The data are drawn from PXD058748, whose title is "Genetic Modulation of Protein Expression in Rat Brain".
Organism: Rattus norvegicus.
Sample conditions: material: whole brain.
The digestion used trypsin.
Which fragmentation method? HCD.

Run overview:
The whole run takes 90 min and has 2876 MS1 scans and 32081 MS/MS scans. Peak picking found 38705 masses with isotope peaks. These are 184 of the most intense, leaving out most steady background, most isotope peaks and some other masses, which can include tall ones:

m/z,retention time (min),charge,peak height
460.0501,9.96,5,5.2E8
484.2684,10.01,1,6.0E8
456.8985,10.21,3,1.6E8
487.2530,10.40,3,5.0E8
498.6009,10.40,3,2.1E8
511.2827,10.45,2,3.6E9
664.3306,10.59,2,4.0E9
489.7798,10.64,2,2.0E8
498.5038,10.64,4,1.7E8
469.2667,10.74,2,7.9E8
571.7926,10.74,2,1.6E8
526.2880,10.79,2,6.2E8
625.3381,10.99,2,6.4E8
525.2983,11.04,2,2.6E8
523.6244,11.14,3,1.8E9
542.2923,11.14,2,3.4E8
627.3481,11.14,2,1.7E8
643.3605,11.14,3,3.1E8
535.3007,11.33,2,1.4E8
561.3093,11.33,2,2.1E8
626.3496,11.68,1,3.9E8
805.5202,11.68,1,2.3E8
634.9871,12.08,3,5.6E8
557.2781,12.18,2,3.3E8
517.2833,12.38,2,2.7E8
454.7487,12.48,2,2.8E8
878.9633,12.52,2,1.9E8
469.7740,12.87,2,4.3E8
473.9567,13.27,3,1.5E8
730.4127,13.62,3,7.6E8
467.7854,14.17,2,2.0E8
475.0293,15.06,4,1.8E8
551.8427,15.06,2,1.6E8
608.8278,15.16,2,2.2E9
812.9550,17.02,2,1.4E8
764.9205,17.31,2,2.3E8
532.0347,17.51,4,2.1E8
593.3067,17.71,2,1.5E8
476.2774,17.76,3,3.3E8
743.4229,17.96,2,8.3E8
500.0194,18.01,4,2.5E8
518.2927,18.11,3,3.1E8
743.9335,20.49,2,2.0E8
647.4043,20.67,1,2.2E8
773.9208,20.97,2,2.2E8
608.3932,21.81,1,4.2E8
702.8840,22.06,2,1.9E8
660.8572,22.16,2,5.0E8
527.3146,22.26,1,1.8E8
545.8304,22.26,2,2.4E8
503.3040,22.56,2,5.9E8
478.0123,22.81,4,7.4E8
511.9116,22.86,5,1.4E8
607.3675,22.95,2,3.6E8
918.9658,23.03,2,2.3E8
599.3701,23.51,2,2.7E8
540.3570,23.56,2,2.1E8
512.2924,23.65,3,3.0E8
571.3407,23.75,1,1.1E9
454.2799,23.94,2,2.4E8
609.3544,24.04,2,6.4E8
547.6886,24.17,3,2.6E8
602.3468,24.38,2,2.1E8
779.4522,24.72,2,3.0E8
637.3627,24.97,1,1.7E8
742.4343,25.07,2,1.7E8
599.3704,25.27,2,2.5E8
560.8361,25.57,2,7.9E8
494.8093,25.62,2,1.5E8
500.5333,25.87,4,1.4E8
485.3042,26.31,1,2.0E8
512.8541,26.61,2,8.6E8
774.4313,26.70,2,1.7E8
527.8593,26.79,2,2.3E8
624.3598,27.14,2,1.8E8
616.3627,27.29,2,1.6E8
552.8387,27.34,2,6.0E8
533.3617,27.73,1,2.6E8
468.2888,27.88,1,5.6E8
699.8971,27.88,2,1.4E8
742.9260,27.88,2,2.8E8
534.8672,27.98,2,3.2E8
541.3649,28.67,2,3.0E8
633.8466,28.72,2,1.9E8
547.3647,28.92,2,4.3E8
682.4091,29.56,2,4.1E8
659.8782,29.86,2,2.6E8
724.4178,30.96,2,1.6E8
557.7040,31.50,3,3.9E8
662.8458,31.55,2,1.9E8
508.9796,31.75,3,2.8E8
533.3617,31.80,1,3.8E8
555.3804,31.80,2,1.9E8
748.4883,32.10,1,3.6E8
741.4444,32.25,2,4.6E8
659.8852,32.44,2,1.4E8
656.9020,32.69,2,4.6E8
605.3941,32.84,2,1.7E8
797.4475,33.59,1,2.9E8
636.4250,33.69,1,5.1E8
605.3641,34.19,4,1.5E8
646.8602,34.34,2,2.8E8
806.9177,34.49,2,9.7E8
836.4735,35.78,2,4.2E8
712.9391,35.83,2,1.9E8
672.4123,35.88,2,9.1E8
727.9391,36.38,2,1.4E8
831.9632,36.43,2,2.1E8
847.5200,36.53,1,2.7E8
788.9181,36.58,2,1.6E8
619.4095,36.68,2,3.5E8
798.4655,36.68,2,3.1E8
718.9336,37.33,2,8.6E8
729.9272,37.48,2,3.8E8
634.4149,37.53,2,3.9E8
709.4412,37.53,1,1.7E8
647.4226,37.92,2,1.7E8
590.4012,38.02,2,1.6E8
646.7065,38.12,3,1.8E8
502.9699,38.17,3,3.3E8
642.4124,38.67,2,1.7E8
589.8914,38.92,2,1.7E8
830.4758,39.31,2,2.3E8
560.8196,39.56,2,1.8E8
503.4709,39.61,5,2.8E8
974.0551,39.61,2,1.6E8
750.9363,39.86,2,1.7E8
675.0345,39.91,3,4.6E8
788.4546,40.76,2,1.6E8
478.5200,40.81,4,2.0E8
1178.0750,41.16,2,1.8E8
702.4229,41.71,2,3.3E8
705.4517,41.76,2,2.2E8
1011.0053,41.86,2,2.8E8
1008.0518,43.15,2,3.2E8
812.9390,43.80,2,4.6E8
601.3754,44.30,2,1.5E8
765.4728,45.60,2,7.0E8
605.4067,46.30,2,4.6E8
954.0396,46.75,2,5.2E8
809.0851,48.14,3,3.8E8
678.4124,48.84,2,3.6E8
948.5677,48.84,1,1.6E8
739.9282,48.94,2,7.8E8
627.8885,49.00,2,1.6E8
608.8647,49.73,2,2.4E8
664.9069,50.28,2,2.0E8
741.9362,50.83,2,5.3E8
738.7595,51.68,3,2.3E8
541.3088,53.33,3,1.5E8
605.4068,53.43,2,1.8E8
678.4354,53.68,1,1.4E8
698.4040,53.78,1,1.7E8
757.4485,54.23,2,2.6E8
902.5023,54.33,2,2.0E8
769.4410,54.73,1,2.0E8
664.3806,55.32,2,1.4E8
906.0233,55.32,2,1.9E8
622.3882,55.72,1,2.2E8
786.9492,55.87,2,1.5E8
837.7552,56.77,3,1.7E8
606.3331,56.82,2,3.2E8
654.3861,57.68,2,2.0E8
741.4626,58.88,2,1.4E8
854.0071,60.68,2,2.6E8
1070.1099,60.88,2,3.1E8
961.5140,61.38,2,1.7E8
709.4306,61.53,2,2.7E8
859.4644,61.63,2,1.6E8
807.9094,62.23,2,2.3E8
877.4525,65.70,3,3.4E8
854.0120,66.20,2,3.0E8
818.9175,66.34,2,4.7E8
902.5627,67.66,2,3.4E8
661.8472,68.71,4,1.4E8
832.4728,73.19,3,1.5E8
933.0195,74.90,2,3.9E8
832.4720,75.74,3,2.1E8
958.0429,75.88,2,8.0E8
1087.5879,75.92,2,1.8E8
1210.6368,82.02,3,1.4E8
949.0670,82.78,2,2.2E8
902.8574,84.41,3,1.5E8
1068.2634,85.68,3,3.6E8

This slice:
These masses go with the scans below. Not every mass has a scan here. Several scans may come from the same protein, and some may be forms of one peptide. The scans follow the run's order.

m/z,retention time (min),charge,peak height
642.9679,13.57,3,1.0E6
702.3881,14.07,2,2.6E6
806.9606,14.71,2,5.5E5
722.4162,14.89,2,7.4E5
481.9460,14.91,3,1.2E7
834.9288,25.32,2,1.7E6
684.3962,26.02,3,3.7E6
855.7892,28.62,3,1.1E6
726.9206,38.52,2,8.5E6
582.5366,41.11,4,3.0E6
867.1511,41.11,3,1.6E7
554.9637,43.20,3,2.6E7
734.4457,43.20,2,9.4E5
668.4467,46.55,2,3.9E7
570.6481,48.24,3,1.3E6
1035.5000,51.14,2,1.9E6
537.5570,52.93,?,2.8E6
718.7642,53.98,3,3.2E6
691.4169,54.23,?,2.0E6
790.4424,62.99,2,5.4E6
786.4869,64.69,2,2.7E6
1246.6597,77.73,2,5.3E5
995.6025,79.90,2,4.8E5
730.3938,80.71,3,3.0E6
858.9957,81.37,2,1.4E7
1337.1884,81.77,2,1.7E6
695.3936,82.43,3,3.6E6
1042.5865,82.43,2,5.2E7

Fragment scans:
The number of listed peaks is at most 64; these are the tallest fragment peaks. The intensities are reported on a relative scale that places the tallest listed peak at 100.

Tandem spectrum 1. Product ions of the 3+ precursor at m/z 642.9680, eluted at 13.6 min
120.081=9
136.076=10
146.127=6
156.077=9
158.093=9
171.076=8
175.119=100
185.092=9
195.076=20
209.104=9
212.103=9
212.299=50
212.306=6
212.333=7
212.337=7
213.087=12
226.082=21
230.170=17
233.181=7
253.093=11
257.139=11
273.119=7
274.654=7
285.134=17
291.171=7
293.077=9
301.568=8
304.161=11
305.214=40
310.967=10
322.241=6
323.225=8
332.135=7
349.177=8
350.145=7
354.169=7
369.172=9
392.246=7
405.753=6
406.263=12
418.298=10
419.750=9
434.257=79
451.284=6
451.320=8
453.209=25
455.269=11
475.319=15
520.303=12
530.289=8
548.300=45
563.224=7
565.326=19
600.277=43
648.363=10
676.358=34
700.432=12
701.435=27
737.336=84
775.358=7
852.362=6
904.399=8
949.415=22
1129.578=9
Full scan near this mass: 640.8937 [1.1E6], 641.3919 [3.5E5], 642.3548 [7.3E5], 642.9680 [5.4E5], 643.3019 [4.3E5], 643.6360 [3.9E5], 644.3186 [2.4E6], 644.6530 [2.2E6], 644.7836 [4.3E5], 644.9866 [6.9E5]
Best candidate: [+304.2071]-ENQTSNPDHFYDR
Confidence: firm
Lower-ranked matches: none found
Protein: Tudor domain-containing protein 3 (Tdrd3, Q66HC1)
Fragment matches:
175.12 → y1
737.34 → y5
434.26 → b1
548.30 → b2
600.28 → y4
305.21 → cleaved tag
676.36 → b3
453.21 → y3
949.42 → y7
285.13 → HF internal
213.09 → PD internal
406.26 → a1
520.30 → a2
257.14 → HF-28 internal
253.09 → DH internal
648.36 → a3
136.08 → Imm-Y
120.08 → Imm-F
158.09 → y1-17
185.09 → PD-28 internal
212.10 → NP internal
369.17 → y5^2+
530.29 → b2-18
273.12 → y2-17
350.15 → PDH internal
563.22 → DHFY internal
852.36 → y6

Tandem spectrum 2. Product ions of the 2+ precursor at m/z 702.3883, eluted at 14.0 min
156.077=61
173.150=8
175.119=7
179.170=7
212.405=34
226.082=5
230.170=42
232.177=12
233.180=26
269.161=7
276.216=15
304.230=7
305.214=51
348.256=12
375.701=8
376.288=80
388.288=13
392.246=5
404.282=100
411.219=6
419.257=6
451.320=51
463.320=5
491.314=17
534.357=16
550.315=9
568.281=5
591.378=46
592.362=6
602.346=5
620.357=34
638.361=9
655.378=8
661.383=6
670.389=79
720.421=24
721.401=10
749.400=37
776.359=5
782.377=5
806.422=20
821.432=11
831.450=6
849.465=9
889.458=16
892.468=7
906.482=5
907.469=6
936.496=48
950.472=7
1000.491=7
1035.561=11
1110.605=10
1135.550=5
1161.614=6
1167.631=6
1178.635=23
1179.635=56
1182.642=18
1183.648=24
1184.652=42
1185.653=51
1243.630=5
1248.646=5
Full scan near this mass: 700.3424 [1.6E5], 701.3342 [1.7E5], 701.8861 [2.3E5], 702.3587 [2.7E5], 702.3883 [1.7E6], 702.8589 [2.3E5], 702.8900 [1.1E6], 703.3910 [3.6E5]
Best candidate: [+304.2071]-VSEEGM[+15.9949]K[+304.2071]
Confidence: firm
Lower-ranked matches: none found
Protein: Tyrosine-protein phosphatase non-receptor type 23 (Ptpn23, F1M951)
Fragment matches:
404.28 → b1
376.29 → a1
670.39 → parent-64^2+
305.21 → cleaved tag
451.32 → y1
936.50 → y6-64
591.38 → y3-64
749.40 → b4
620.36 → b3
720.42 → y4-64
806.42 → b5
491.31 → b2
534.36 → y2-64
889.46 → b6-64
721.40 → a4
849.47 → y5-64
655.38 → y3
1000.49 → y6
592.36 → a3
602.35 → b3-18
463.32 → a2

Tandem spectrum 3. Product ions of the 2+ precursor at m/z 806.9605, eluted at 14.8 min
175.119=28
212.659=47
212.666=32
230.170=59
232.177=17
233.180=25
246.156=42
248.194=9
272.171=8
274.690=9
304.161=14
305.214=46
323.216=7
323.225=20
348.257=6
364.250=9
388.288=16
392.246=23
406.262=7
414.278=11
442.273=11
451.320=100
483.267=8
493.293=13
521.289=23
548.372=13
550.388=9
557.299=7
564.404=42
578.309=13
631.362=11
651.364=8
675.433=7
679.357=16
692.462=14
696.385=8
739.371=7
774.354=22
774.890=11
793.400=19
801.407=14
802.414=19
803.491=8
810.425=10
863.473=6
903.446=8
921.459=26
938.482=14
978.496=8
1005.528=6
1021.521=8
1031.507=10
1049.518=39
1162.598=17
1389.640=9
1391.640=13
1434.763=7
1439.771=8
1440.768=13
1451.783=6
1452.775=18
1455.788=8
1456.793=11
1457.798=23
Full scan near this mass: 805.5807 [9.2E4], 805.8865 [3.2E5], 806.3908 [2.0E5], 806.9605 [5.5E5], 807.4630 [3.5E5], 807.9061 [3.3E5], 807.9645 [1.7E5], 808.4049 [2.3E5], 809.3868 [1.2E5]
Best candidate: [+304.2071]-SEGTNQQIK[+304.2071]
Confidence: firm
Lower-ranked matches: none found
Protein: TNF receptor-associated factor (Traf3, A0A8I6ARU4)
Fragment matches:
451.32 → y1
305.21 → cleaved tag
564.40 → y2
1049.52 → b7
921.46 → b6
392.25 → b1
521.29 → b2
793.40 → b5
1162.60 → b8
679.36 → b4
692.46 → y3
493.29 → a2
578.31 → b3
1031.51 → b7-18
364.25 → a1
651.36 → a4
803.49 → y4-17
1021.52 → a7
903.45 → b6-18
675.43 → y3-17

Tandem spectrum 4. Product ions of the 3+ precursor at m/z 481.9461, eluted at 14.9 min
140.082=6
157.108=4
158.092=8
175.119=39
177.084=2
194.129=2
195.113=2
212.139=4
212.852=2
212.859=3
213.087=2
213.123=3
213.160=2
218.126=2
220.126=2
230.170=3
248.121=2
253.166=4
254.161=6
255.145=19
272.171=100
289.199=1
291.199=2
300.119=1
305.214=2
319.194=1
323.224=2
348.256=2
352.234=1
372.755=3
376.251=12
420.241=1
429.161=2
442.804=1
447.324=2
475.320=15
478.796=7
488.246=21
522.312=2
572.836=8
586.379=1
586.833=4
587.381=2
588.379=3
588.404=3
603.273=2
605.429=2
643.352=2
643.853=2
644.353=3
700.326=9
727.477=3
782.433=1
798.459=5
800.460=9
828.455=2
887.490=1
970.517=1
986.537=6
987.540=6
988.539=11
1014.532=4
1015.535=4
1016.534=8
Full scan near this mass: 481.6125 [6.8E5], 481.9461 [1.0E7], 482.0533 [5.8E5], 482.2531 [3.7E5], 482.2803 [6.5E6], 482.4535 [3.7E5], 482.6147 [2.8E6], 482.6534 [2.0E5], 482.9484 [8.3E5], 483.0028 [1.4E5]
Best candidate: [+304.2071]-AVLRPDSEPR
Confidence: firm
Lower-ranked matches: none found
Protein: Cholecystokinin (Cck, P01355)
Fragment matches:
272.17 → y2
175.12 → y1
488.25 → y4
255.15 → y2-17
475.32 → b2
376.25 → b1
700.33 → y6
158.09 → y1-17
478.80 → b6^2+
254.16 → y2-18
586.83 → b8^2+
157.11 → y1-18
727.48 → b4-17
372.76 → b4^2+
588.40 → b3
522.31 → b7^2+
213.09 → PD internal
447.32 → a2
603.27 → y5
429.16 → PDSE internal
305.21 → cleaved tag
348.26 → a1
213.16 → VL internal
300.12 → PDS internal

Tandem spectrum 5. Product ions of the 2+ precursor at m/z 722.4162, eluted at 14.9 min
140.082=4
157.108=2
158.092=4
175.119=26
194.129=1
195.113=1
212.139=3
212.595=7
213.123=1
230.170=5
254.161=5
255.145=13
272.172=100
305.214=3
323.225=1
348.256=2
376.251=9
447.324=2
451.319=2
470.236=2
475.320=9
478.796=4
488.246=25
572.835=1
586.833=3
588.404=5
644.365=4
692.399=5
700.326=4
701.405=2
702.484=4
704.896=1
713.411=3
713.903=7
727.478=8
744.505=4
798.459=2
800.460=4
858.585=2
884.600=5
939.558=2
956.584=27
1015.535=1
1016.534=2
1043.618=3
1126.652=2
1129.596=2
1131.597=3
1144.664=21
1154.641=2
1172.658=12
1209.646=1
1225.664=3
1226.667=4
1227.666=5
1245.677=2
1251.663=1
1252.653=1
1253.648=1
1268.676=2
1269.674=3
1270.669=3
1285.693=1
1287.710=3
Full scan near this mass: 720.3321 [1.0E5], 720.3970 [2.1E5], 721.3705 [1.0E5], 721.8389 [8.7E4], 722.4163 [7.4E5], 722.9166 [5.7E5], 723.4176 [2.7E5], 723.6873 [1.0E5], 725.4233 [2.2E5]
Same neutral mass as scan 4, in a different charge state and at about the same time. The peaks in common include scan 4's b2, b3, b6^2+, b8^2+, y1, y2, y4 and y6.
Best candidate: [+304.2071]-AVLRPDSEPR
Confidence: firm
Lower-ranked matches: none found
Protein: Cholecystokinin (Cck, P01355)
Fragment matches:
272.17 → y2
956.58 → b6
175.12 → y1
488.25 → y4
1144.66 → a8
255.15 → y2-17
1172.66 → b8
475.32 → b2
376.25 → b1
727.48 → b4-17
713.90 → parent-17^2+
254.16 → y2-18
588.40 → b3
744.51 → b4
700.33 → y6
158.09 → y1-17
478.80 → b6^2+
713.41 → parent-18^2+
305.21 → cleaved tag
1043.62 → b7
586.83 → b8^2+
157.11 → y1-18
348.26 → a1
939.56 → b6-17
470.24 → y4-18
1154.64 → b8-18
447.32 → a2

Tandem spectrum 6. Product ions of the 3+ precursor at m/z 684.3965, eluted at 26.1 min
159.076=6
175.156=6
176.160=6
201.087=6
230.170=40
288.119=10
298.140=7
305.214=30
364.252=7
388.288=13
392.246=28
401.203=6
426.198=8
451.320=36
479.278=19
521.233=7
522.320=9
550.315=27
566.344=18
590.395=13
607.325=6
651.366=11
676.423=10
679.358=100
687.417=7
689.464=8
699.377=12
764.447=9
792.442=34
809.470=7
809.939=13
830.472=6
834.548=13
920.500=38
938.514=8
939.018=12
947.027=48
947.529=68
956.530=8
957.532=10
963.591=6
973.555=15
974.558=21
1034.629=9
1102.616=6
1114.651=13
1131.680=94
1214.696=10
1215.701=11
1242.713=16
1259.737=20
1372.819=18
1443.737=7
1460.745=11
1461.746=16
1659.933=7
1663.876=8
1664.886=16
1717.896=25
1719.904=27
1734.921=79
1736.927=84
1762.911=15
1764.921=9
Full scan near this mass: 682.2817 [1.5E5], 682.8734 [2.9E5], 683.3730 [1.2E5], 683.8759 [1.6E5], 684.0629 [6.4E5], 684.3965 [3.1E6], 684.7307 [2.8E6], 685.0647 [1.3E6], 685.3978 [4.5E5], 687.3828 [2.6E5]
Best candidate: [+304.2071]-SSAEIQPAEQVRK[+304.2071]
Confidence: firm
Lower-ranked matches: none found
Protein: Erythrocyte membrane protein band 4.1-like 2 (Epb41l2, A0A0G2K162)
Fragment matches:
679.36 → b4
1131.68 → y7
920.50 → b6
451.32 → y1
792.44 → b5
305.21 → cleaved tag
392.25 → b1
550.32 → b3
1259.74 → y8
479.28 → b2
1372.82 → y9
566.34 → y7^2+
1242.71 → y8-17
590.40 → y2-17
834.55 → y4
1114.65 → y7-17
651.37 → a4
288.12 → SAE internal
764.45 → a5
1034.63 → y6
522.32 → a3
689.46 → y3-17
426.20 → QPAE internal
298.14 → PAE internal
364.25 → a1
1659.93 → y12
159.08 → SA internal
201.09 → AE internal
830.47 → y12^2+
401.20 → SAEI internal
963.59 → y5

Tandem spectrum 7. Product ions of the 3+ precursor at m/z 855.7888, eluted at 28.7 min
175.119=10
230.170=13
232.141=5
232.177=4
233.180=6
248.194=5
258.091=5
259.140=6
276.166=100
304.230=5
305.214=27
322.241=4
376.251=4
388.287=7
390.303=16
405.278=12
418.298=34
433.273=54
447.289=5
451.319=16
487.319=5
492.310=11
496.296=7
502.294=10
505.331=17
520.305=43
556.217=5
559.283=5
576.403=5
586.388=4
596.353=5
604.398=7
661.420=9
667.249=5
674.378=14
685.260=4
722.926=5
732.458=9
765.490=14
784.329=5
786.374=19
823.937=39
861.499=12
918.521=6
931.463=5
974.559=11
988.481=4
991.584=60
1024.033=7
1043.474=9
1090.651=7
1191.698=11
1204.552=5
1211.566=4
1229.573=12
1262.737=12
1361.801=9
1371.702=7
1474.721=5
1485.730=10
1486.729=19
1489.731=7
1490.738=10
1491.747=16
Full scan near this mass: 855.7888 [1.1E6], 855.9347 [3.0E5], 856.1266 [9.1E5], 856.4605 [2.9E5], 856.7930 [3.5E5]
Best candidate: [+304.2071]-QSPGPC[+57.0215]GSEVATVPETGRK[+304.2071]
Confidence: firm
Lower-ranked matches: none found
Protein: Alpha-1-inhibitor 3 (A1i3, P14046)
Fragment matches:
991.58 → y6
433.27 → b1
520.31 → b2
305.21 → cleaved tag
451.32 → y1
674.38 → b4
765.49 → y4
405.28 → a1
1262.74 → y9
1191.70 → y8
974.56 → y6-17
492.31 → a2
502.29 → b2-18
1361.80 → y10
1090.65 → y7
496.30 → y6^2+
931.46 → b6
1204.55 → b9
556.22 → PGPC[+57.0215]GS internal
596.35 → y8^2+
988.48 → b7

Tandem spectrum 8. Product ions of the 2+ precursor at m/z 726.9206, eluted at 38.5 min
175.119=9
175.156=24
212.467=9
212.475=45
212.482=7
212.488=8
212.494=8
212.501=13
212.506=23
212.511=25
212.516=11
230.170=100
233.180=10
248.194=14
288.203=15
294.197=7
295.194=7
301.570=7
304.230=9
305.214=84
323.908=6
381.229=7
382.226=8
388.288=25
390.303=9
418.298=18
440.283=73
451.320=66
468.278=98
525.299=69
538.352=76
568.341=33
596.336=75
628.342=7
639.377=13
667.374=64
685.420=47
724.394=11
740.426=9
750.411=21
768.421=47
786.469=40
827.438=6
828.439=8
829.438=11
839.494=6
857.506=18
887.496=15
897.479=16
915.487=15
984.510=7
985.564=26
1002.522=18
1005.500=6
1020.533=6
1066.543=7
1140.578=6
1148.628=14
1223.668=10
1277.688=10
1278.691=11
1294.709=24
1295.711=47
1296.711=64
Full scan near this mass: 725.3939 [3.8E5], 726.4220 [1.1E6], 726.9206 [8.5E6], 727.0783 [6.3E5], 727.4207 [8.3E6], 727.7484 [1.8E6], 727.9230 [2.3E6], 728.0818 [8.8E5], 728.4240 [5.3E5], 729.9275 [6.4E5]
Best candidate: [+304.2071]-YGAATFSK[+304.2071]
Confidence: firm
Lower-ranked matches: none found
Protein: Alpha-1-inhibitor 3 (A1i3, P14046) (or a close relative)
Fragment matches:
468.28 → b1
305.21 → cleaved tag
538.35 → y2
596.34 → b3
440.28 → a1
525.30 → b2
451.32 → y1
667.37 → b4
768.42 → b5
685.42 → y3
786.47 → y4
568.34 → a3
985.56 → y7
750.41 → b5-18
1002.52 → b7
857.51 → y5
897.48 → b6-18
887.50 → a6
915.49 → b6
639.38 → a4
740.43 → a5
984.51 → b7-18
839.49 → y5-18

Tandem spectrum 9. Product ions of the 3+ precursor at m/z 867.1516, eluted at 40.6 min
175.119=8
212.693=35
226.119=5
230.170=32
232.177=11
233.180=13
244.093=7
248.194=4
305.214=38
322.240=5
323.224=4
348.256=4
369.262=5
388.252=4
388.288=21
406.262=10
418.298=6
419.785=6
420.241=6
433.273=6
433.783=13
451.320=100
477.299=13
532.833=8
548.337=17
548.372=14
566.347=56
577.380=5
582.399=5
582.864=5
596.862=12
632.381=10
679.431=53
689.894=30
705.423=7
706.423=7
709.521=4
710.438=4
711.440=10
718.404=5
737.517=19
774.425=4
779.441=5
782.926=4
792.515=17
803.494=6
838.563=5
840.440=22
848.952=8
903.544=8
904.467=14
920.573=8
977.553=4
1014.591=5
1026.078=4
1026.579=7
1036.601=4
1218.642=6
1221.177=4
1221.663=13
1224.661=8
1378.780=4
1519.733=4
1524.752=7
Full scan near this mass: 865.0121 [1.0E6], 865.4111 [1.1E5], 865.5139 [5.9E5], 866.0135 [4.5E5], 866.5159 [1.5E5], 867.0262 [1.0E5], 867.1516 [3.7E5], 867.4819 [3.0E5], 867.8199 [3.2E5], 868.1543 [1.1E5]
Best candidate: [+304.2071]-K[+304.2071]EPTQADGEDQILDK[+304.2071]
Confidence: firm
Lower-ranked matches: none found
Protein: Erythrocyte membrane protein band 4.1-like 2 (Epb41l2, A0A0G2K162)
Fragment matches:
451.32 → y1
566.35 → y2
679.43 → y3
305.21 → cleaved tag
689.89 → b7^2+
840.44 → b10^2+
737.52 → b1
548.34 → y2-18
792.52 → y4
904.47 → b11^2+
433.78 → b2^2+
1221.66 → y8
596.86 → b5^2+
632.38 → b6^2+
903.54 → y5-17
920.57 → y5
532.83 → b4^2+
244.09 → DQ internal
838.56 → a2
369.26 → b1^2+
718.40 → b8^2+
782.93 → b9^2+
1378.78 → b7
709.52 → a1
388.25 → y4-17^2+

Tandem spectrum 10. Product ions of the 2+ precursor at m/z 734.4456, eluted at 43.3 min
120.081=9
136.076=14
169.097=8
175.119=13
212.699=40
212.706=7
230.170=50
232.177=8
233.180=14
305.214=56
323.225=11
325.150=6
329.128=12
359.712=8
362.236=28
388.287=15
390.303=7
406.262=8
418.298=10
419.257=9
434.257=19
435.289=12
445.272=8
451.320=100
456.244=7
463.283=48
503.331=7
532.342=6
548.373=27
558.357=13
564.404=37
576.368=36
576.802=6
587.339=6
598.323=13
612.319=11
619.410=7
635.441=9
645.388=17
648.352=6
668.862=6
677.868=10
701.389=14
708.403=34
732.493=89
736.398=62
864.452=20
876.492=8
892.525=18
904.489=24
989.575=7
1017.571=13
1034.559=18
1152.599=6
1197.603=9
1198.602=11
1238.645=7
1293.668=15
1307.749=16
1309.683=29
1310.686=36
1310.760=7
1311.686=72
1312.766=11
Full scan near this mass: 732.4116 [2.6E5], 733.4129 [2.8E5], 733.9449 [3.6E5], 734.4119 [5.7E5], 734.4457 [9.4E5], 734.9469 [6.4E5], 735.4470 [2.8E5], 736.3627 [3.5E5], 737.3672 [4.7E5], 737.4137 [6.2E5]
Best candidate: [+304.2071]-GTLC[+57.0215]PALK[+304.2071]
Confidence: firm
Lower-ranked matches: none found
Protein: Small G protein signaling modulator 3 (Sgsm3, Q6P6R7)
Fragment matches:
451.32 → y1
732.49 → y4
736.40 → b4
305.21 → cleaved tag
463.28 → b2
564.40 → y2
576.37 → b3
708.40 → a4
362.24 → b1
548.37 → a3
904.49 → b6
892.53 → y5
558.36 → b3-18
1017.57 → b7
435.29 → a2
329.13 → C[+57.0215]PA internal
635.44 → y3
169.10 → PA internal
445.27 → b2-18
876.49 → a6
989.58 → a7

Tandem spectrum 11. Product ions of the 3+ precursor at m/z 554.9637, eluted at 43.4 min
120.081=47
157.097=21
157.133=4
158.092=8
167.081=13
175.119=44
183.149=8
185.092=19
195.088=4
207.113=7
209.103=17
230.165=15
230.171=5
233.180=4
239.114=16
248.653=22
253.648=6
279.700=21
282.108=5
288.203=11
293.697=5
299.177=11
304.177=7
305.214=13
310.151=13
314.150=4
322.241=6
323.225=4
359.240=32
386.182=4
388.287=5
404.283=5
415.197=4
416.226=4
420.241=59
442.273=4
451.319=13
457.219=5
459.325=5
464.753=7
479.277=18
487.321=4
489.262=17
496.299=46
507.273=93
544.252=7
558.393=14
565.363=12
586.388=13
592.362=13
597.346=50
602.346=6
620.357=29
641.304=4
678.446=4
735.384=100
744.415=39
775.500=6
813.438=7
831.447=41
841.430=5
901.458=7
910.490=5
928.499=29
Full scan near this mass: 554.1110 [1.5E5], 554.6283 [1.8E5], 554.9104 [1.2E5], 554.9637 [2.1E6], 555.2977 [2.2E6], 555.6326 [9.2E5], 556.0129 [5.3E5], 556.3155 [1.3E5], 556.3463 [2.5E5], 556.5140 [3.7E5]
Best candidate: [+304.2071]-DSLDPSFTHALR
Confidence: firm
Lower-ranked matches: none found
Protein: KH domain-containing, RNA-binding, signal transduction-associated protein 3 (Khdrbs3, Q9JLP1)
Fragment matches:
735.38 → b4
507.27 → b2
420.24 → b1
597.35 → y5
120.08 → Imm-F
496.30 → y4
175.12 → y1
831.45 → y7
744.42 → y6
359.24 → y3
620.36 → b3
928.50 → y8
248.65 → y4^2+
157.10 → PS-28 internal
185.09 → PS internal
479.28 → a2
209.10 → HA internal
489.26 → b2-18
239.11 → TH internal
592.36 → a3
305.21 → cleaved tag
167.08 → PS-18 internal
310.15 → THA internal
288.20 → y2
299.18 → y5^2+
158.09 → y1-17
813.44 → y7-18
464.75 → y8^2+
901.46 → b6-18
602.35 → b3-18
457.22 → FTHA internal
910.49 → y8-18
641.30 → PSFTHA internal
386.18 → FTH internal
416.23 → y7^2+

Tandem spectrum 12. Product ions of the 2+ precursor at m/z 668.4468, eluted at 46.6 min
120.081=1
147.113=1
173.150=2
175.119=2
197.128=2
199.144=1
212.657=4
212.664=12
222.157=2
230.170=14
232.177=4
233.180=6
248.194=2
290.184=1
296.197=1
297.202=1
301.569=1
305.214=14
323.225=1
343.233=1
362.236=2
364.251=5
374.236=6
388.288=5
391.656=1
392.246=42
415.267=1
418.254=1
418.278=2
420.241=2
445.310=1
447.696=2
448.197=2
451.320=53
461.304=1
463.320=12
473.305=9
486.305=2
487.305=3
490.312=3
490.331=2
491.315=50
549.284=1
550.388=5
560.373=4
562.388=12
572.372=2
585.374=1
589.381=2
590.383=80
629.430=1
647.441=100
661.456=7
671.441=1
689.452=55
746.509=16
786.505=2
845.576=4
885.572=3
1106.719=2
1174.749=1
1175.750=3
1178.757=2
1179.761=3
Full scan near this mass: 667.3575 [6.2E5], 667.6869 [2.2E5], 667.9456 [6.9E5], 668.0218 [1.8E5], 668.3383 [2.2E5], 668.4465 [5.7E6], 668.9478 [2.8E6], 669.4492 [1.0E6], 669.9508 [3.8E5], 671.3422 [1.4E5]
Best candidate: [+304.2071]-SVVVPVK[+304.2071]
Confidence: firm
Lower-ranked matches: none found
Protein: Neurobeachin (Nbea, A0A8I6AP41)
Fragment matches:
647.44 → y3
590.38 → b3
689.45 → b4
451.32 → y1
491.32 → b2
392.25 → b1
746.51 → y4
305.21 → cleaved tag
463.32 → a2
562.39 → a3
473.31 → b2-18
661.46 → a4
364.25 → a1
550.39 → y2
845.58 → y5
885.57 → b6
197.13 → VP internal
786.51 → b5
572.37 → b3-18
199.14 → VV internal
296.20 → VVP internal
671.44 → b4-18
629.43 → y3-18

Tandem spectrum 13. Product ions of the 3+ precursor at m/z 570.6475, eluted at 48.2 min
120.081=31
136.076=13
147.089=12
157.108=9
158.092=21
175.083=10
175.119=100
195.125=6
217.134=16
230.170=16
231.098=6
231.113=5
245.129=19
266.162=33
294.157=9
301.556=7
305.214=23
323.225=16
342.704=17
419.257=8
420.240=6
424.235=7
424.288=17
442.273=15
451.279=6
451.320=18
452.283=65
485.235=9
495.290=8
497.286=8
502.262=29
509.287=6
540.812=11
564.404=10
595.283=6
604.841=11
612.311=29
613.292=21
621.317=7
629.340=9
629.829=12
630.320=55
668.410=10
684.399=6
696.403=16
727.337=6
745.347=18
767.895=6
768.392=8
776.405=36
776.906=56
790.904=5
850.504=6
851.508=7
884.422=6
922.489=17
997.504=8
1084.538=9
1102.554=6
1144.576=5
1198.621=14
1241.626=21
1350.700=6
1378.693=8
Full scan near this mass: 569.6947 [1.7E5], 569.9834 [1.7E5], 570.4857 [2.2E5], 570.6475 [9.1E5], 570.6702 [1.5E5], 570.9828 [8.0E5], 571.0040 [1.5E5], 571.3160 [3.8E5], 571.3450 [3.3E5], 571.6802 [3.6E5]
Best candidate: [+304.2071]-FPFIRDQPTER
Confidence: firm
Lower-ranked matches: none found
Protein: Misshapen-like kinase 1 (Mink1, F1LP90)
Fragment matches:
175.12 → y1
452.28 → b1
630.32 → y5
120.08 → Imm-F
502.26 → y4
612.31 → y5-18
305.21 → cleaved tag
158.09 → y1-17
1241.63 → y10-17
613.29 → y5-17
245.13 → PF internal
745.35 → y6
424.29 → a1
217.13 → PF-28 internal
696.40 → b3
629.83 → y10^2+
604.84 → b7^2+
540.81 → b6^2+
668.41 → a3
629.34 → PFIRD internal
157.11 → y1-18
485.24 → y4-17
997.50 → y8-17
621.32 → y10-17^2+
727.34 → y6-18
231.10 → TE internal
884.42 → y7-17
1144.58 → y9-17

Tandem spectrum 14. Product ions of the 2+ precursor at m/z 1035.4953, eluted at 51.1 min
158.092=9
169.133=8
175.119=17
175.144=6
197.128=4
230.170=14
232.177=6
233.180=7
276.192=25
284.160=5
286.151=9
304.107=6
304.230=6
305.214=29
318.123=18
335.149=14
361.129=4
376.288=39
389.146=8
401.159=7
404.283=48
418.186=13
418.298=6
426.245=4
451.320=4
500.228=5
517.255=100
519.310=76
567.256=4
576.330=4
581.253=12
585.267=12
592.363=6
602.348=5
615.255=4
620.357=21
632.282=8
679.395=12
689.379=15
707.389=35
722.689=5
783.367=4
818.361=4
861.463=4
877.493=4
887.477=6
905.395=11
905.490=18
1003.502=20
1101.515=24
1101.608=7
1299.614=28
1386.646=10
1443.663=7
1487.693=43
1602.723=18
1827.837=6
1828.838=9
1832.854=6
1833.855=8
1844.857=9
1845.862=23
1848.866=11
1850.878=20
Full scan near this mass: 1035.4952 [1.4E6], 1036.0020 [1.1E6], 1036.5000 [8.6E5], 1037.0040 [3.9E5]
Best candidate: [+304.2071]-VDTSPTPVSWDVM[+15.9949]C[+57.0215]R
Confidence: good
Lower-ranked matches: none found
Protein: NADH dehydrogenase [ubiquinone] 1 beta subcomplex subunit 8, mitochondrial (Ndufb8, B2RYS8)
Fragment matches:
517.26 → y4-64
519.31 → b2
404.28 → b1
1487.69 → y13-64
376.29 → a1
707.39 → b4
305.21 → cleaved tag
1299.61 → y11-64
1101.52 → y9-64
620.36 → b3
1003.50 → parent-64^2+
318.12 → y2-17
905.49 → b6
1602.72 → y14-64
175.12 → y1
689.38 → b4-18
335.15 → y2
418.19 → y3-64
581.25 → y4
679.40 → a4
585.27 → PVSWD internal
905.40 → y7-64
1386.65 → y12-64
158.09 → y1-17
389.15 → SWD internal
632.28 → y5-64
1101.61 → b8
887.48 → b6-18
592.36 → a3
602.35 → b3-18
284.16 → PVS internal
818.36 → y6-64
877.49 → a6

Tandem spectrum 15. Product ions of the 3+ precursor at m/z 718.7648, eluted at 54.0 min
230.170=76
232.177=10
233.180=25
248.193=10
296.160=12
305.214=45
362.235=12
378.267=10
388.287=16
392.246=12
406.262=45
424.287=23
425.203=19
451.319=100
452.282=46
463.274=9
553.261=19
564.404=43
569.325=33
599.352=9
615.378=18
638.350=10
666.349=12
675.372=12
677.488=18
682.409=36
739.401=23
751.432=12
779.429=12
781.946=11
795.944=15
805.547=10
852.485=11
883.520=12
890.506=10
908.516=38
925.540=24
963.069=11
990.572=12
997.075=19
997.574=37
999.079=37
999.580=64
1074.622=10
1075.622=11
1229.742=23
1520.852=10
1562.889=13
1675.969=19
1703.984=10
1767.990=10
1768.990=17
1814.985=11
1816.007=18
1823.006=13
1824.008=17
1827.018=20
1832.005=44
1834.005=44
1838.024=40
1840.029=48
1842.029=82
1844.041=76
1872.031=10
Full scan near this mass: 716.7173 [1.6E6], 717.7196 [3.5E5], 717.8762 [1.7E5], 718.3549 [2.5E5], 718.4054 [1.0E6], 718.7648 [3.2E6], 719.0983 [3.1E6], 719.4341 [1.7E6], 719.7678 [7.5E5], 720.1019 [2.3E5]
Best candidate: [+304.2071]-TYLSRPPTEQLLK[+304.2071]
Confidence: firm
Lower-ranked matches: none found
Protein: Misshapen-like kinase 1 (Mink1, F1LP90)
Fragment matches:
451.32 → y1
305.21 → cleaved tag
406.26 → b1
564.40 → y2
908.52 → b5-17
682.41 → b3
569.33 → b2
925.54 → b5
1229.74 → y8
739.40 → b10^2+
553.26 → PPTEQ internal
425.20 → PPTE internal
677.49 → y3
615.38 → y8^2+
795.94 → b11^2+
751.43 → b4-18
296.16 → PPT internal
666.35 → PPTEQL internal
675.37 → b9^2+
852.49 → b12^2+
378.27 → a1
805.55 → y4
463.27 → b5^2+

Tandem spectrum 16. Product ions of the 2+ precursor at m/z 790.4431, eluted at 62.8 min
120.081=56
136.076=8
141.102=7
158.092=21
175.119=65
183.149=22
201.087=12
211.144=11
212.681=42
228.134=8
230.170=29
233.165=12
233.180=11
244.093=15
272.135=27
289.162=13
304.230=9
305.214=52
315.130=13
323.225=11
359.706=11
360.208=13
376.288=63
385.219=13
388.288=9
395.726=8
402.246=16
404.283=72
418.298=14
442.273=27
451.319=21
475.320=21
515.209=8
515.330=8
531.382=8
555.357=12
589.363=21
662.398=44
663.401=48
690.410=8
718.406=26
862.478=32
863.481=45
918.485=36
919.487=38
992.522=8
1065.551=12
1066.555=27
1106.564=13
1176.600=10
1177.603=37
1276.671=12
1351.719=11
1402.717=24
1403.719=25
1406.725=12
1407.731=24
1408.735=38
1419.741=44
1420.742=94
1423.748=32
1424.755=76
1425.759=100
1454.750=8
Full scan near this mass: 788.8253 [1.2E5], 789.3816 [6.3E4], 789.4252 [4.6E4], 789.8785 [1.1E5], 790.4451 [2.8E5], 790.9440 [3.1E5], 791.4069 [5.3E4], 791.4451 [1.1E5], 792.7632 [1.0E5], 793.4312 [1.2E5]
Best candidate: [+304.2071]-VANEAEFILNR
Confidence: firm
Lower-ranked matches: none found
Protein: Neurobeachin (Nbea, A0A8I6AP41)
Fragment matches:
404.28 → b1
175.12 → y1
376.29 → a1
120.08 → Imm-F
305.21 → cleaved tag
662.40 → y5
919.49 → b6 M+1
918.49 → b6
862.48 → y7
272.14 → y2-17
718.41 → b4
475.32 → b2
158.09 → y1-17
589.36 → b3
402.25 → y3
315.13 → ANE internal
385.22 → y3-17
289.16 → y2
1065.55 → b7
1176.60 → y10
515.33 → y4
690.41 → a4

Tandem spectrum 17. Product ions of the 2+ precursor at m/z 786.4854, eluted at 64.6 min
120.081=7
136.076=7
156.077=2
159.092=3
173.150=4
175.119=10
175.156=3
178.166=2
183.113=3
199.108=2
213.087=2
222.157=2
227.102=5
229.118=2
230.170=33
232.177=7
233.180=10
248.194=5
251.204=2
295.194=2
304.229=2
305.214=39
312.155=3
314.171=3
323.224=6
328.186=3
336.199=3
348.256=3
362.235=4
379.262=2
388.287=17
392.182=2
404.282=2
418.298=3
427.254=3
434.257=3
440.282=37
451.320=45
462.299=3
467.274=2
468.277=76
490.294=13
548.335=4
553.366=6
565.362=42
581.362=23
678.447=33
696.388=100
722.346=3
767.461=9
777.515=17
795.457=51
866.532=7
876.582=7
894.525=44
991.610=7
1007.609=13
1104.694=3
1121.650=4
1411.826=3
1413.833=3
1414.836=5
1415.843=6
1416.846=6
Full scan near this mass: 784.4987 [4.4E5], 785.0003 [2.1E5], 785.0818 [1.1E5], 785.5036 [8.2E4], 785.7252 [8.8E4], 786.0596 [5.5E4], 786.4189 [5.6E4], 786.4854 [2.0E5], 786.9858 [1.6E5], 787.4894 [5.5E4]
Best candidate: [+304.2071]-YIDVVINK[+304.2071]
Confidence: firm
Lower-ranked matches: none found
Protein: KH domain-containing, RNA-binding, signal transduction-associated protein 3 (Khdrbs3, Q9JLP1)
Fragment matches:
696.39 → b3
468.28 → b1
795.46 → b4
451.32 → y1
894.53 → b5
565.36 → y2
305.21 → cleaved tag
440.28 → a1
678.45 → y3
581.36 → b2
777.52 → y4
1007.61 → b6
767.46 → a4
876.58 → y5
991.61 → y6
866.53 → a5
136.08 → Imm-Y
553.37 → a2
548.34 → y2-17
1121.65 → b7
427.25 → IDVV internal
328.19 → IDV internal
314.17 → DVV internal
1104.69 → y7
229.12 → ID internal

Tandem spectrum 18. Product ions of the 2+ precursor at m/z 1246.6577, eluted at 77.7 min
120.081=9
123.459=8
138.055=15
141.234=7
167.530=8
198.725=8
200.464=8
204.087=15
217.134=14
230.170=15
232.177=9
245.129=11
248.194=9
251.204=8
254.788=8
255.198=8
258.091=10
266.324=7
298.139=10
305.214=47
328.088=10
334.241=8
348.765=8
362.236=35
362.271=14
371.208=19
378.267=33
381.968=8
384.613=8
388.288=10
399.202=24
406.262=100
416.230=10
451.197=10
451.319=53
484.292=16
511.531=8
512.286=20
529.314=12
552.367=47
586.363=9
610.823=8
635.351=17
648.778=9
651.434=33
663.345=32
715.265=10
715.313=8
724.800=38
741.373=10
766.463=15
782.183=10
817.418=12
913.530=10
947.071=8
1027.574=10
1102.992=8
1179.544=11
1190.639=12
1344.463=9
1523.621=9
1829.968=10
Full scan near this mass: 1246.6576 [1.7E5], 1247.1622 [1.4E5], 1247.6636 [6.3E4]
Best candidate: [+304.2071]-TPC[+57.0215]PGPFLQYNFDVTK[+304.2071]
Confidence: firm
Lower-ranked matches: none found
Protein: Propionate--CoA ligase (Acss2, A0A8I6GJ11)
Fragment matches:
406.26 → b1
451.32 → y1
305.21 → cleaved tag
552.37 → y2
651.43 → y3
378.27 → a1
663.35 → b3
399.20 → PGPF internal
512.29 → PGPFL internal
635.35 → a3
766.46 → y4
1190.64 → y7
817.42 → b5
1027.57 → y6
913.53 → y5
1829.97 → y13
120.08 → Imm-F

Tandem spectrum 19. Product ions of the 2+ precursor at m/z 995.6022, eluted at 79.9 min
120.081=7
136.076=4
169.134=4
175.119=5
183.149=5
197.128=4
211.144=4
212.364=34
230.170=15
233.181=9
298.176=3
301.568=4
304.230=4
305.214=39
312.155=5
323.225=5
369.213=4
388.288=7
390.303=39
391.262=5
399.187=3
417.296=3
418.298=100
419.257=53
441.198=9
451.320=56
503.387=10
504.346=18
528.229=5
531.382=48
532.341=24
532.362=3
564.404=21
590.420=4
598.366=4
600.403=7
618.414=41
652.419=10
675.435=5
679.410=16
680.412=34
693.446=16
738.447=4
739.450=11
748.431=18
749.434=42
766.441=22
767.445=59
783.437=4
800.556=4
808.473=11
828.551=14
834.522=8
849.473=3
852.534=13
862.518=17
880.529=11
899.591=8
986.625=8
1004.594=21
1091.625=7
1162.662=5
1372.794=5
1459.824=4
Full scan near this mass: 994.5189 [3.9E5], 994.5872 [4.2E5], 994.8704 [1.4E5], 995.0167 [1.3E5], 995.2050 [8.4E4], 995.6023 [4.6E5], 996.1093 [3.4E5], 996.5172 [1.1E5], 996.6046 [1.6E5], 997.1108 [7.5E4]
Best candidate: [+304.2071]-LISPLASPVDEIK[+304.2071]
Confidence: good
Lower-ranked matches: none found
Protein: AT hook containing transcription factor 1 (Ahctf1, A0A0G2K160)
Fragment matches:
418.30 → b1
451.32 → y1
531.38 → b2
618.41 → b3
305.21 → cleaved tag
390.30 → a1
564.40 → y2
1004.59 → y6
693.45 → y3
828.55 → b5
808.47 → y4
503.39 → a2
441.20 → PVDE internal
899.59 → b6
986.63 → b7
1091.63 → y7
600.40 → b3-18
312.16 → PVD internal
1372.79 → y10
183.15 → PL-28 internal
675.44 → y3-18
1162.66 → y8
1459.82 → y11
369.21 → SPLA internal
169.13 → PV-28 internal
800.56 → a5
197.13 → PV internal
211.14 → PL internal
590.42 → a3
399.19 → SPVD internal
298.18 → ISP internal

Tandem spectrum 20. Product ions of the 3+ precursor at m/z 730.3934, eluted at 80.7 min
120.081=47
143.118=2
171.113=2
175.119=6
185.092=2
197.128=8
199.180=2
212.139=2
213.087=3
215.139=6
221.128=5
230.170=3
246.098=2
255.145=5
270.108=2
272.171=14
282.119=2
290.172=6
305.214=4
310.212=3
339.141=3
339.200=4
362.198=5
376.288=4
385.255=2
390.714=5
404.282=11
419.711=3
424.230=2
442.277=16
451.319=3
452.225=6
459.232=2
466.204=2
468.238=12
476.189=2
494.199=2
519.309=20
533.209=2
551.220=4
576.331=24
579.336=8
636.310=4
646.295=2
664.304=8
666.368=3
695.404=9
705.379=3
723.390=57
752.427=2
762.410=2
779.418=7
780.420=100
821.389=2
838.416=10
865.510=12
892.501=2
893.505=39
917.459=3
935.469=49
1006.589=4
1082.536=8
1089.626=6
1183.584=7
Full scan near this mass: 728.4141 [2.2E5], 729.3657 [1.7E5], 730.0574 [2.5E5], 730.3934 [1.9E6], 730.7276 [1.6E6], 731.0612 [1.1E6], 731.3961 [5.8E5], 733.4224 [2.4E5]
Best candidate: [+304.2071]-VDGFGLLTFPDGSHGLPR
Confidence: firm
Lower-ranked matches: none found
Protein: MORN repeat-containing protein 4 (Morn4, Q5BJS9)
Fragment matches:
780.42 → b5
935.47 → y9
120.08 → Imm-F
893.51 → b6
576.33 → b3
519.31 → b2
442.28 → y4
272.17 → y2
865.51 → a6
468.24 → y9^2+
404.28 → b1
838.42 → y8
579.34 → y5
1082.54 → y10
197.13 → LT-18 internal
1183.58 → y11
175.12 → y1
1089.63 → b8-18
290.17 → y5^2+
215.14 → LT internal
362.20 → y7^2+
255.15 → y2-17
305.21 → cleaved tag
1006.59 → b7
376.29 → a1
551.22 → PDGSHG internal
213.09 → PD internal
666.37 → y6
917.46 → y9-18
419.71 → y8^2+
339.14 → GSHG internal
705.38 → y13^2+
459.23 → y9-18^2+
385.26 → y3
494.20 → PDGSH internal
185.09 → PD-28 internal
762.41 → b5-18
270.11 → PDG internal
143.12 → GL-28 internal
821.39 → y8-17
282.12 → GSH internal
752.43 → a5
171.11 → GL internal

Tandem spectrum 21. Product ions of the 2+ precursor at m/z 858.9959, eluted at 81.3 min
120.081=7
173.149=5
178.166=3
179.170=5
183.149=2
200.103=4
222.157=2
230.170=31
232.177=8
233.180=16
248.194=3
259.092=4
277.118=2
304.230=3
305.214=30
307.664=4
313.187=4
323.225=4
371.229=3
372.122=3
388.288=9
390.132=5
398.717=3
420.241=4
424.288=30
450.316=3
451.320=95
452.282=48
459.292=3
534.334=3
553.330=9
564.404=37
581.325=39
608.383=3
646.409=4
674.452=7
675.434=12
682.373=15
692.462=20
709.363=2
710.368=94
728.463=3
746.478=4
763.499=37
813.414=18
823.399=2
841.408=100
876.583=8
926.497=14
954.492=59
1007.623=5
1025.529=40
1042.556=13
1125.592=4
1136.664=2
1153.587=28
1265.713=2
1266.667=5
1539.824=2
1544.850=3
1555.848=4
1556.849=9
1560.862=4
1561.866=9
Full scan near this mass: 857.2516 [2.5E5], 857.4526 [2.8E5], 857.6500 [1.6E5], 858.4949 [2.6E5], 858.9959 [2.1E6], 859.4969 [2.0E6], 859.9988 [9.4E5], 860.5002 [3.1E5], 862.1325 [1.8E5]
Best candidate: [+304.2071]-FEEMIAQIK[+304.2071]
Confidence: firm
Lower-ranked matches: none found
Protein: T-complex protein 1 subunit epsilon (Cct5, Q68FQ0)
Fragment matches:
841.41 → b4
451.32 → y1
710.37 → b3
954.49 → b5
452.28 → b1
1025.53 → b6
581.33 → b2
763.50 → y4
564.40 → y2
305.21 → cleaved tag
424.29 → a1
1153.59 → b7
692.46 → y3
813.41 → a4
682.37 → a3
926.50 → a5
675.43 → y3-17
553.33 → a2
876.58 → y5
120.08 → Imm-F
674.45 → y3-18
1266.67 → b8
1007.62 → y6
390.13 → EEM internal
313.19 → IAQ internal
746.48 → y4-17
259.09 → EE internal
200.10 → AQ internal
1125.59 → a7
372.12 → EEM-18 internal
1265.71 → y8
1136.66 → y7
823.40 → b4-18

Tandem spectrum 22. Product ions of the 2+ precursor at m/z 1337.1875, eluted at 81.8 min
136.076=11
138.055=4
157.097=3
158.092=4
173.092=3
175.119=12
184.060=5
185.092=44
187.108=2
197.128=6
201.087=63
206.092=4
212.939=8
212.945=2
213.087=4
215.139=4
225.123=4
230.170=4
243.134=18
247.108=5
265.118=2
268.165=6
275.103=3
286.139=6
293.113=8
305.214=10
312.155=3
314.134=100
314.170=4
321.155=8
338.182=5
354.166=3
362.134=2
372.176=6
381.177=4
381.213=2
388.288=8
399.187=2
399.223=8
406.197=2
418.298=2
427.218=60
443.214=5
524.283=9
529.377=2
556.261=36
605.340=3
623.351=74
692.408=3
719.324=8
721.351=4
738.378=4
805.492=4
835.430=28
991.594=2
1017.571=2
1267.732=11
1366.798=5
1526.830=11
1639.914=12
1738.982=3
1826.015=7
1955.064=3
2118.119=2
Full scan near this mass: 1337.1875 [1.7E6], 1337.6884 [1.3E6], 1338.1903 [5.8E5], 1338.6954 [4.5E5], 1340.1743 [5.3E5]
Best candidate: [+42.0106]-AAELEYESVLC[+57.0215]VK[+304.2071]PDVSVYR
Confidence: firm
Lower-ranked matches: none found
Protein: Adaptin ear-binding coat-associated protein 1 (Necap1, P69682)
Fragment matches:
314.13 → b3
623.35 → y5
201.09 → AE internal
427.22 → b4
185.09 → b2
556.26 → b5
835.43 → y7
243.13 → EL internal
175.12 → y1
1639.91 → y11
136.08 → Imm-Y
1526.83 → y10
1267.73 → y8
305.21 → cleaved tag
524.28 → y4
321.16 → y2-17
399.22 → a4
719.32 → b6
293.11 → EY internal
1826.02 → y13
372.18 → ELE internal
286.14 → a3
443.21 → AELE internal
1366.80 → y9
338.18 → y2
225.12 → EL-18 internal
721.35 → y6-17
213.09 → PD internal
215.14 → EL-28 internal
158.09 → y1-17
738.38 → y6
314.17 → AEL internal
805.49 → LC[+57.0215]VK[+304.2071] internal
692.41 → C[+57.0215]VK[+304.2071] internal
354.17 → ELE-18 internal
1738.98 → y12
275.10 → EY-18 internal
1955.06 → y14
312.16 → PDV internal
605.34 → y5-18
157.10 → a2
173.09 → AE-28 internal
406.20 → LEY internal
2118.12 → y15
399.19 → PDVS internal
265.12 → EY-28 internal
187.11 → SV internal

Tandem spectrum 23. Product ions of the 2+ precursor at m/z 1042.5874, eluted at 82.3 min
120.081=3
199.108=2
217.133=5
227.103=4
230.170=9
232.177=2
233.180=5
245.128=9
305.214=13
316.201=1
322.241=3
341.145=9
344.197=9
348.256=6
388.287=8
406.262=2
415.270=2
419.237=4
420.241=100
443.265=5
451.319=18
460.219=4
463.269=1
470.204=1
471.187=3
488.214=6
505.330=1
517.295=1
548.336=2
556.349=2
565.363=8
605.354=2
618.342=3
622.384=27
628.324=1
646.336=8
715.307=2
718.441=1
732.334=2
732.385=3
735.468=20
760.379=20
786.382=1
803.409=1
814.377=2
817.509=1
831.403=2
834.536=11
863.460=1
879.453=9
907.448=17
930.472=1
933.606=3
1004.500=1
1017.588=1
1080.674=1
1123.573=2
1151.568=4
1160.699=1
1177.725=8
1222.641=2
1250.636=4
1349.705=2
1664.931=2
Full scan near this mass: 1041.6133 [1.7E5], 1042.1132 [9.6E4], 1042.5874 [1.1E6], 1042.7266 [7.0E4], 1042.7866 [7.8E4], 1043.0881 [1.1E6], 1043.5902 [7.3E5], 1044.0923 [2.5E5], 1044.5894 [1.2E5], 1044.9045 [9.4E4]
Best candidate: [+304.2071]-DPENFPFVVLGNK[+304.2071]
Confidence: firm
Lower-ranked matches: none found
Protein: Ras-related protein Rab-7a (Rab7a, P09527)
Fragment matches:
420.24 → b1
622.38 → y3
735.47 → y4
760.38 → b4
451.32 → y1
907.45 → b5
305.21 → cleaved tag
834.54 → y5
245.13 → FP internal
879.45 → a5
344.20 → PFV internal
341.15 → PEN internal
646.34 → b3
565.36 → y2
1177.73 → y8
488.21 → PENF internal
217.13 → FP-28 internal
443.27 → PFVV internal
1250.64 → b8
1151.57 → b7
227.10 → PE internal
933.61 → y6
120.08 → Imm-F
618.34 → a3
732.39 → a4
199.11 → PE-28 internal
1664.93 → y12
1123.57 → a7
556.35 → PFVVL internal
1349.71 → b9
732.33 → PENFPF internal
548.34 → y2-17
605.35 → y3-17
1222.64 → a8
1160.70 → y8-17
517.30 → b2
1080.67 → y7
817.51 → y5-17
718.44 → y4-17
1004.50 → b6
628.32 → b3-18

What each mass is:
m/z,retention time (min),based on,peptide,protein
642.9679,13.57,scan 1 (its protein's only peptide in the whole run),[+304.2071]-ENQTSNPDHFYDR,Tdrd3 (rests on one peptide)
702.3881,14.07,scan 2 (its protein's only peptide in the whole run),[+304.2071]-VSEEGM[+15.9949]K[+304.2071],Ptpn23 (rests on one peptide)
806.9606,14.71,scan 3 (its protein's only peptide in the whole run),[+304.2071]-SEGTNQQIK[+304.2071],Traf3 (rests on one peptide)
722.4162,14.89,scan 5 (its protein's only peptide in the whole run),[+304.2071]-AVLRPDSEPR,Cck (rests on one peptide)
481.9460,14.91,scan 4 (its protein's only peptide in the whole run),[+304.2071]-AVLRPDSEPR,Cck (rests on one peptide)
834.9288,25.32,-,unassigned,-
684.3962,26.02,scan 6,[+304.2071]-SSAEIQPAEQVRK[+304.2071],Epb41l2
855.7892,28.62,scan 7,[+304.2071]-QSPGPC[+57.0215]GSEVATVPETGRK[+304.2071],A1i3
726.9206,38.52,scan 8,[+304.2071]-YGAATFSK[+304.2071],A1i3 (or a close relative)
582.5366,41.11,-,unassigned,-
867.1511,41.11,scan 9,[+304.2071]-K[+304.2071]EPTQADGEDQILDK[+304.2071],Epb41l2
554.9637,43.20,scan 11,[+304.2071]-DSLDPSFTHALR,Khdrbs3
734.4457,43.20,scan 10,[+304.2071]-GTLC[+57.0215]PALK[+304.2071],Sgsm3
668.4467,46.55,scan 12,[+304.2071]-SVVVPVK[+304.2071],Nbea
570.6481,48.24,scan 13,[+304.2071]-FPFIRDQPTER,Mink1
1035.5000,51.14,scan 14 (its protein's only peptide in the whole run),[+304.2071]-VDTSPTPVSWDVM[+15.9949]C[+57.0215]R,Ndufb8 (rests on one peptide)
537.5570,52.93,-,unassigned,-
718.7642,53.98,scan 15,[+304.2071]-TYLSRPPTEQLLK[+304.2071],Mink1
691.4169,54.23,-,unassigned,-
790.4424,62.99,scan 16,[+304.2071]-VANEAEFILNR,Nbea
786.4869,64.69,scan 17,[+304.2071]-YIDVVINK[+304.2071],Khdrbs3
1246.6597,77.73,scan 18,[+304.2071]-TPC[+57.0215]PGPFLQYNFDVTK[+304.2071],Acss2
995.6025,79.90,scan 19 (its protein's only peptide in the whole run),[+304.2071]-LISPLASPVDEIK[+304.2071],Ahctf1 (rests on one peptide)
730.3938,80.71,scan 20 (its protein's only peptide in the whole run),[+304.2071]-VDGFGLLTFPDGSHGLPR,Morn4 (rests on one peptide)
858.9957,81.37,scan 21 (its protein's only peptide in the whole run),[+304.2071]-FEEMIAQIK[+304.2071],Cct5 (rests on one peptide)
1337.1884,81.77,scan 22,[+42.0106]-AAELEYESVLC[+57.0215]VK[+304.2071]PDVSVYR,Necap1
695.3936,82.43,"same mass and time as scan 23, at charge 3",[+304.2071]-DPENFPFVVLGNK[+304.2071],Rab7a
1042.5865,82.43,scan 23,[+304.2071]-DPENFPFVVLGNK[+304.2071],Rab7a

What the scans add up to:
- Scans 6 and 9: 2 peptides of Erythrocyte membrane protein band 4.1-like 2 (Epb41l2, A0A0G2K162). These scans cover residues 100-114 and 153-165 of its 1048 residues.
- Scans 7 and 8: 2 peptides of Alpha-1-inhibitor 3 (A1i3, P14046). These scans cover residues 881-899 and 1267-1274 of its 1477 residues. 1 of the peptides could also come from a close relative.
- Scans 11 and 17: 2 peptides of KH domain-containing, RNA-binding, signal transduction-associated protein 3 (Khdrbs3, Q9JLP1). These scans cover residues 14-25 and 45-52 of its 346 residues.
- Scans 12 and 16: 2 peptides of Neurobeachin (Nbea, A0A8I6AP41). These scans cover residues 1779-1785 and 1970-1980 of its 2956 residues.
- Scans 13 and 15: 2 peptides of Misshapen-like kinase 1 (Mink1, F1LP90). These scans cover residues 273-296 of its 1336 residues.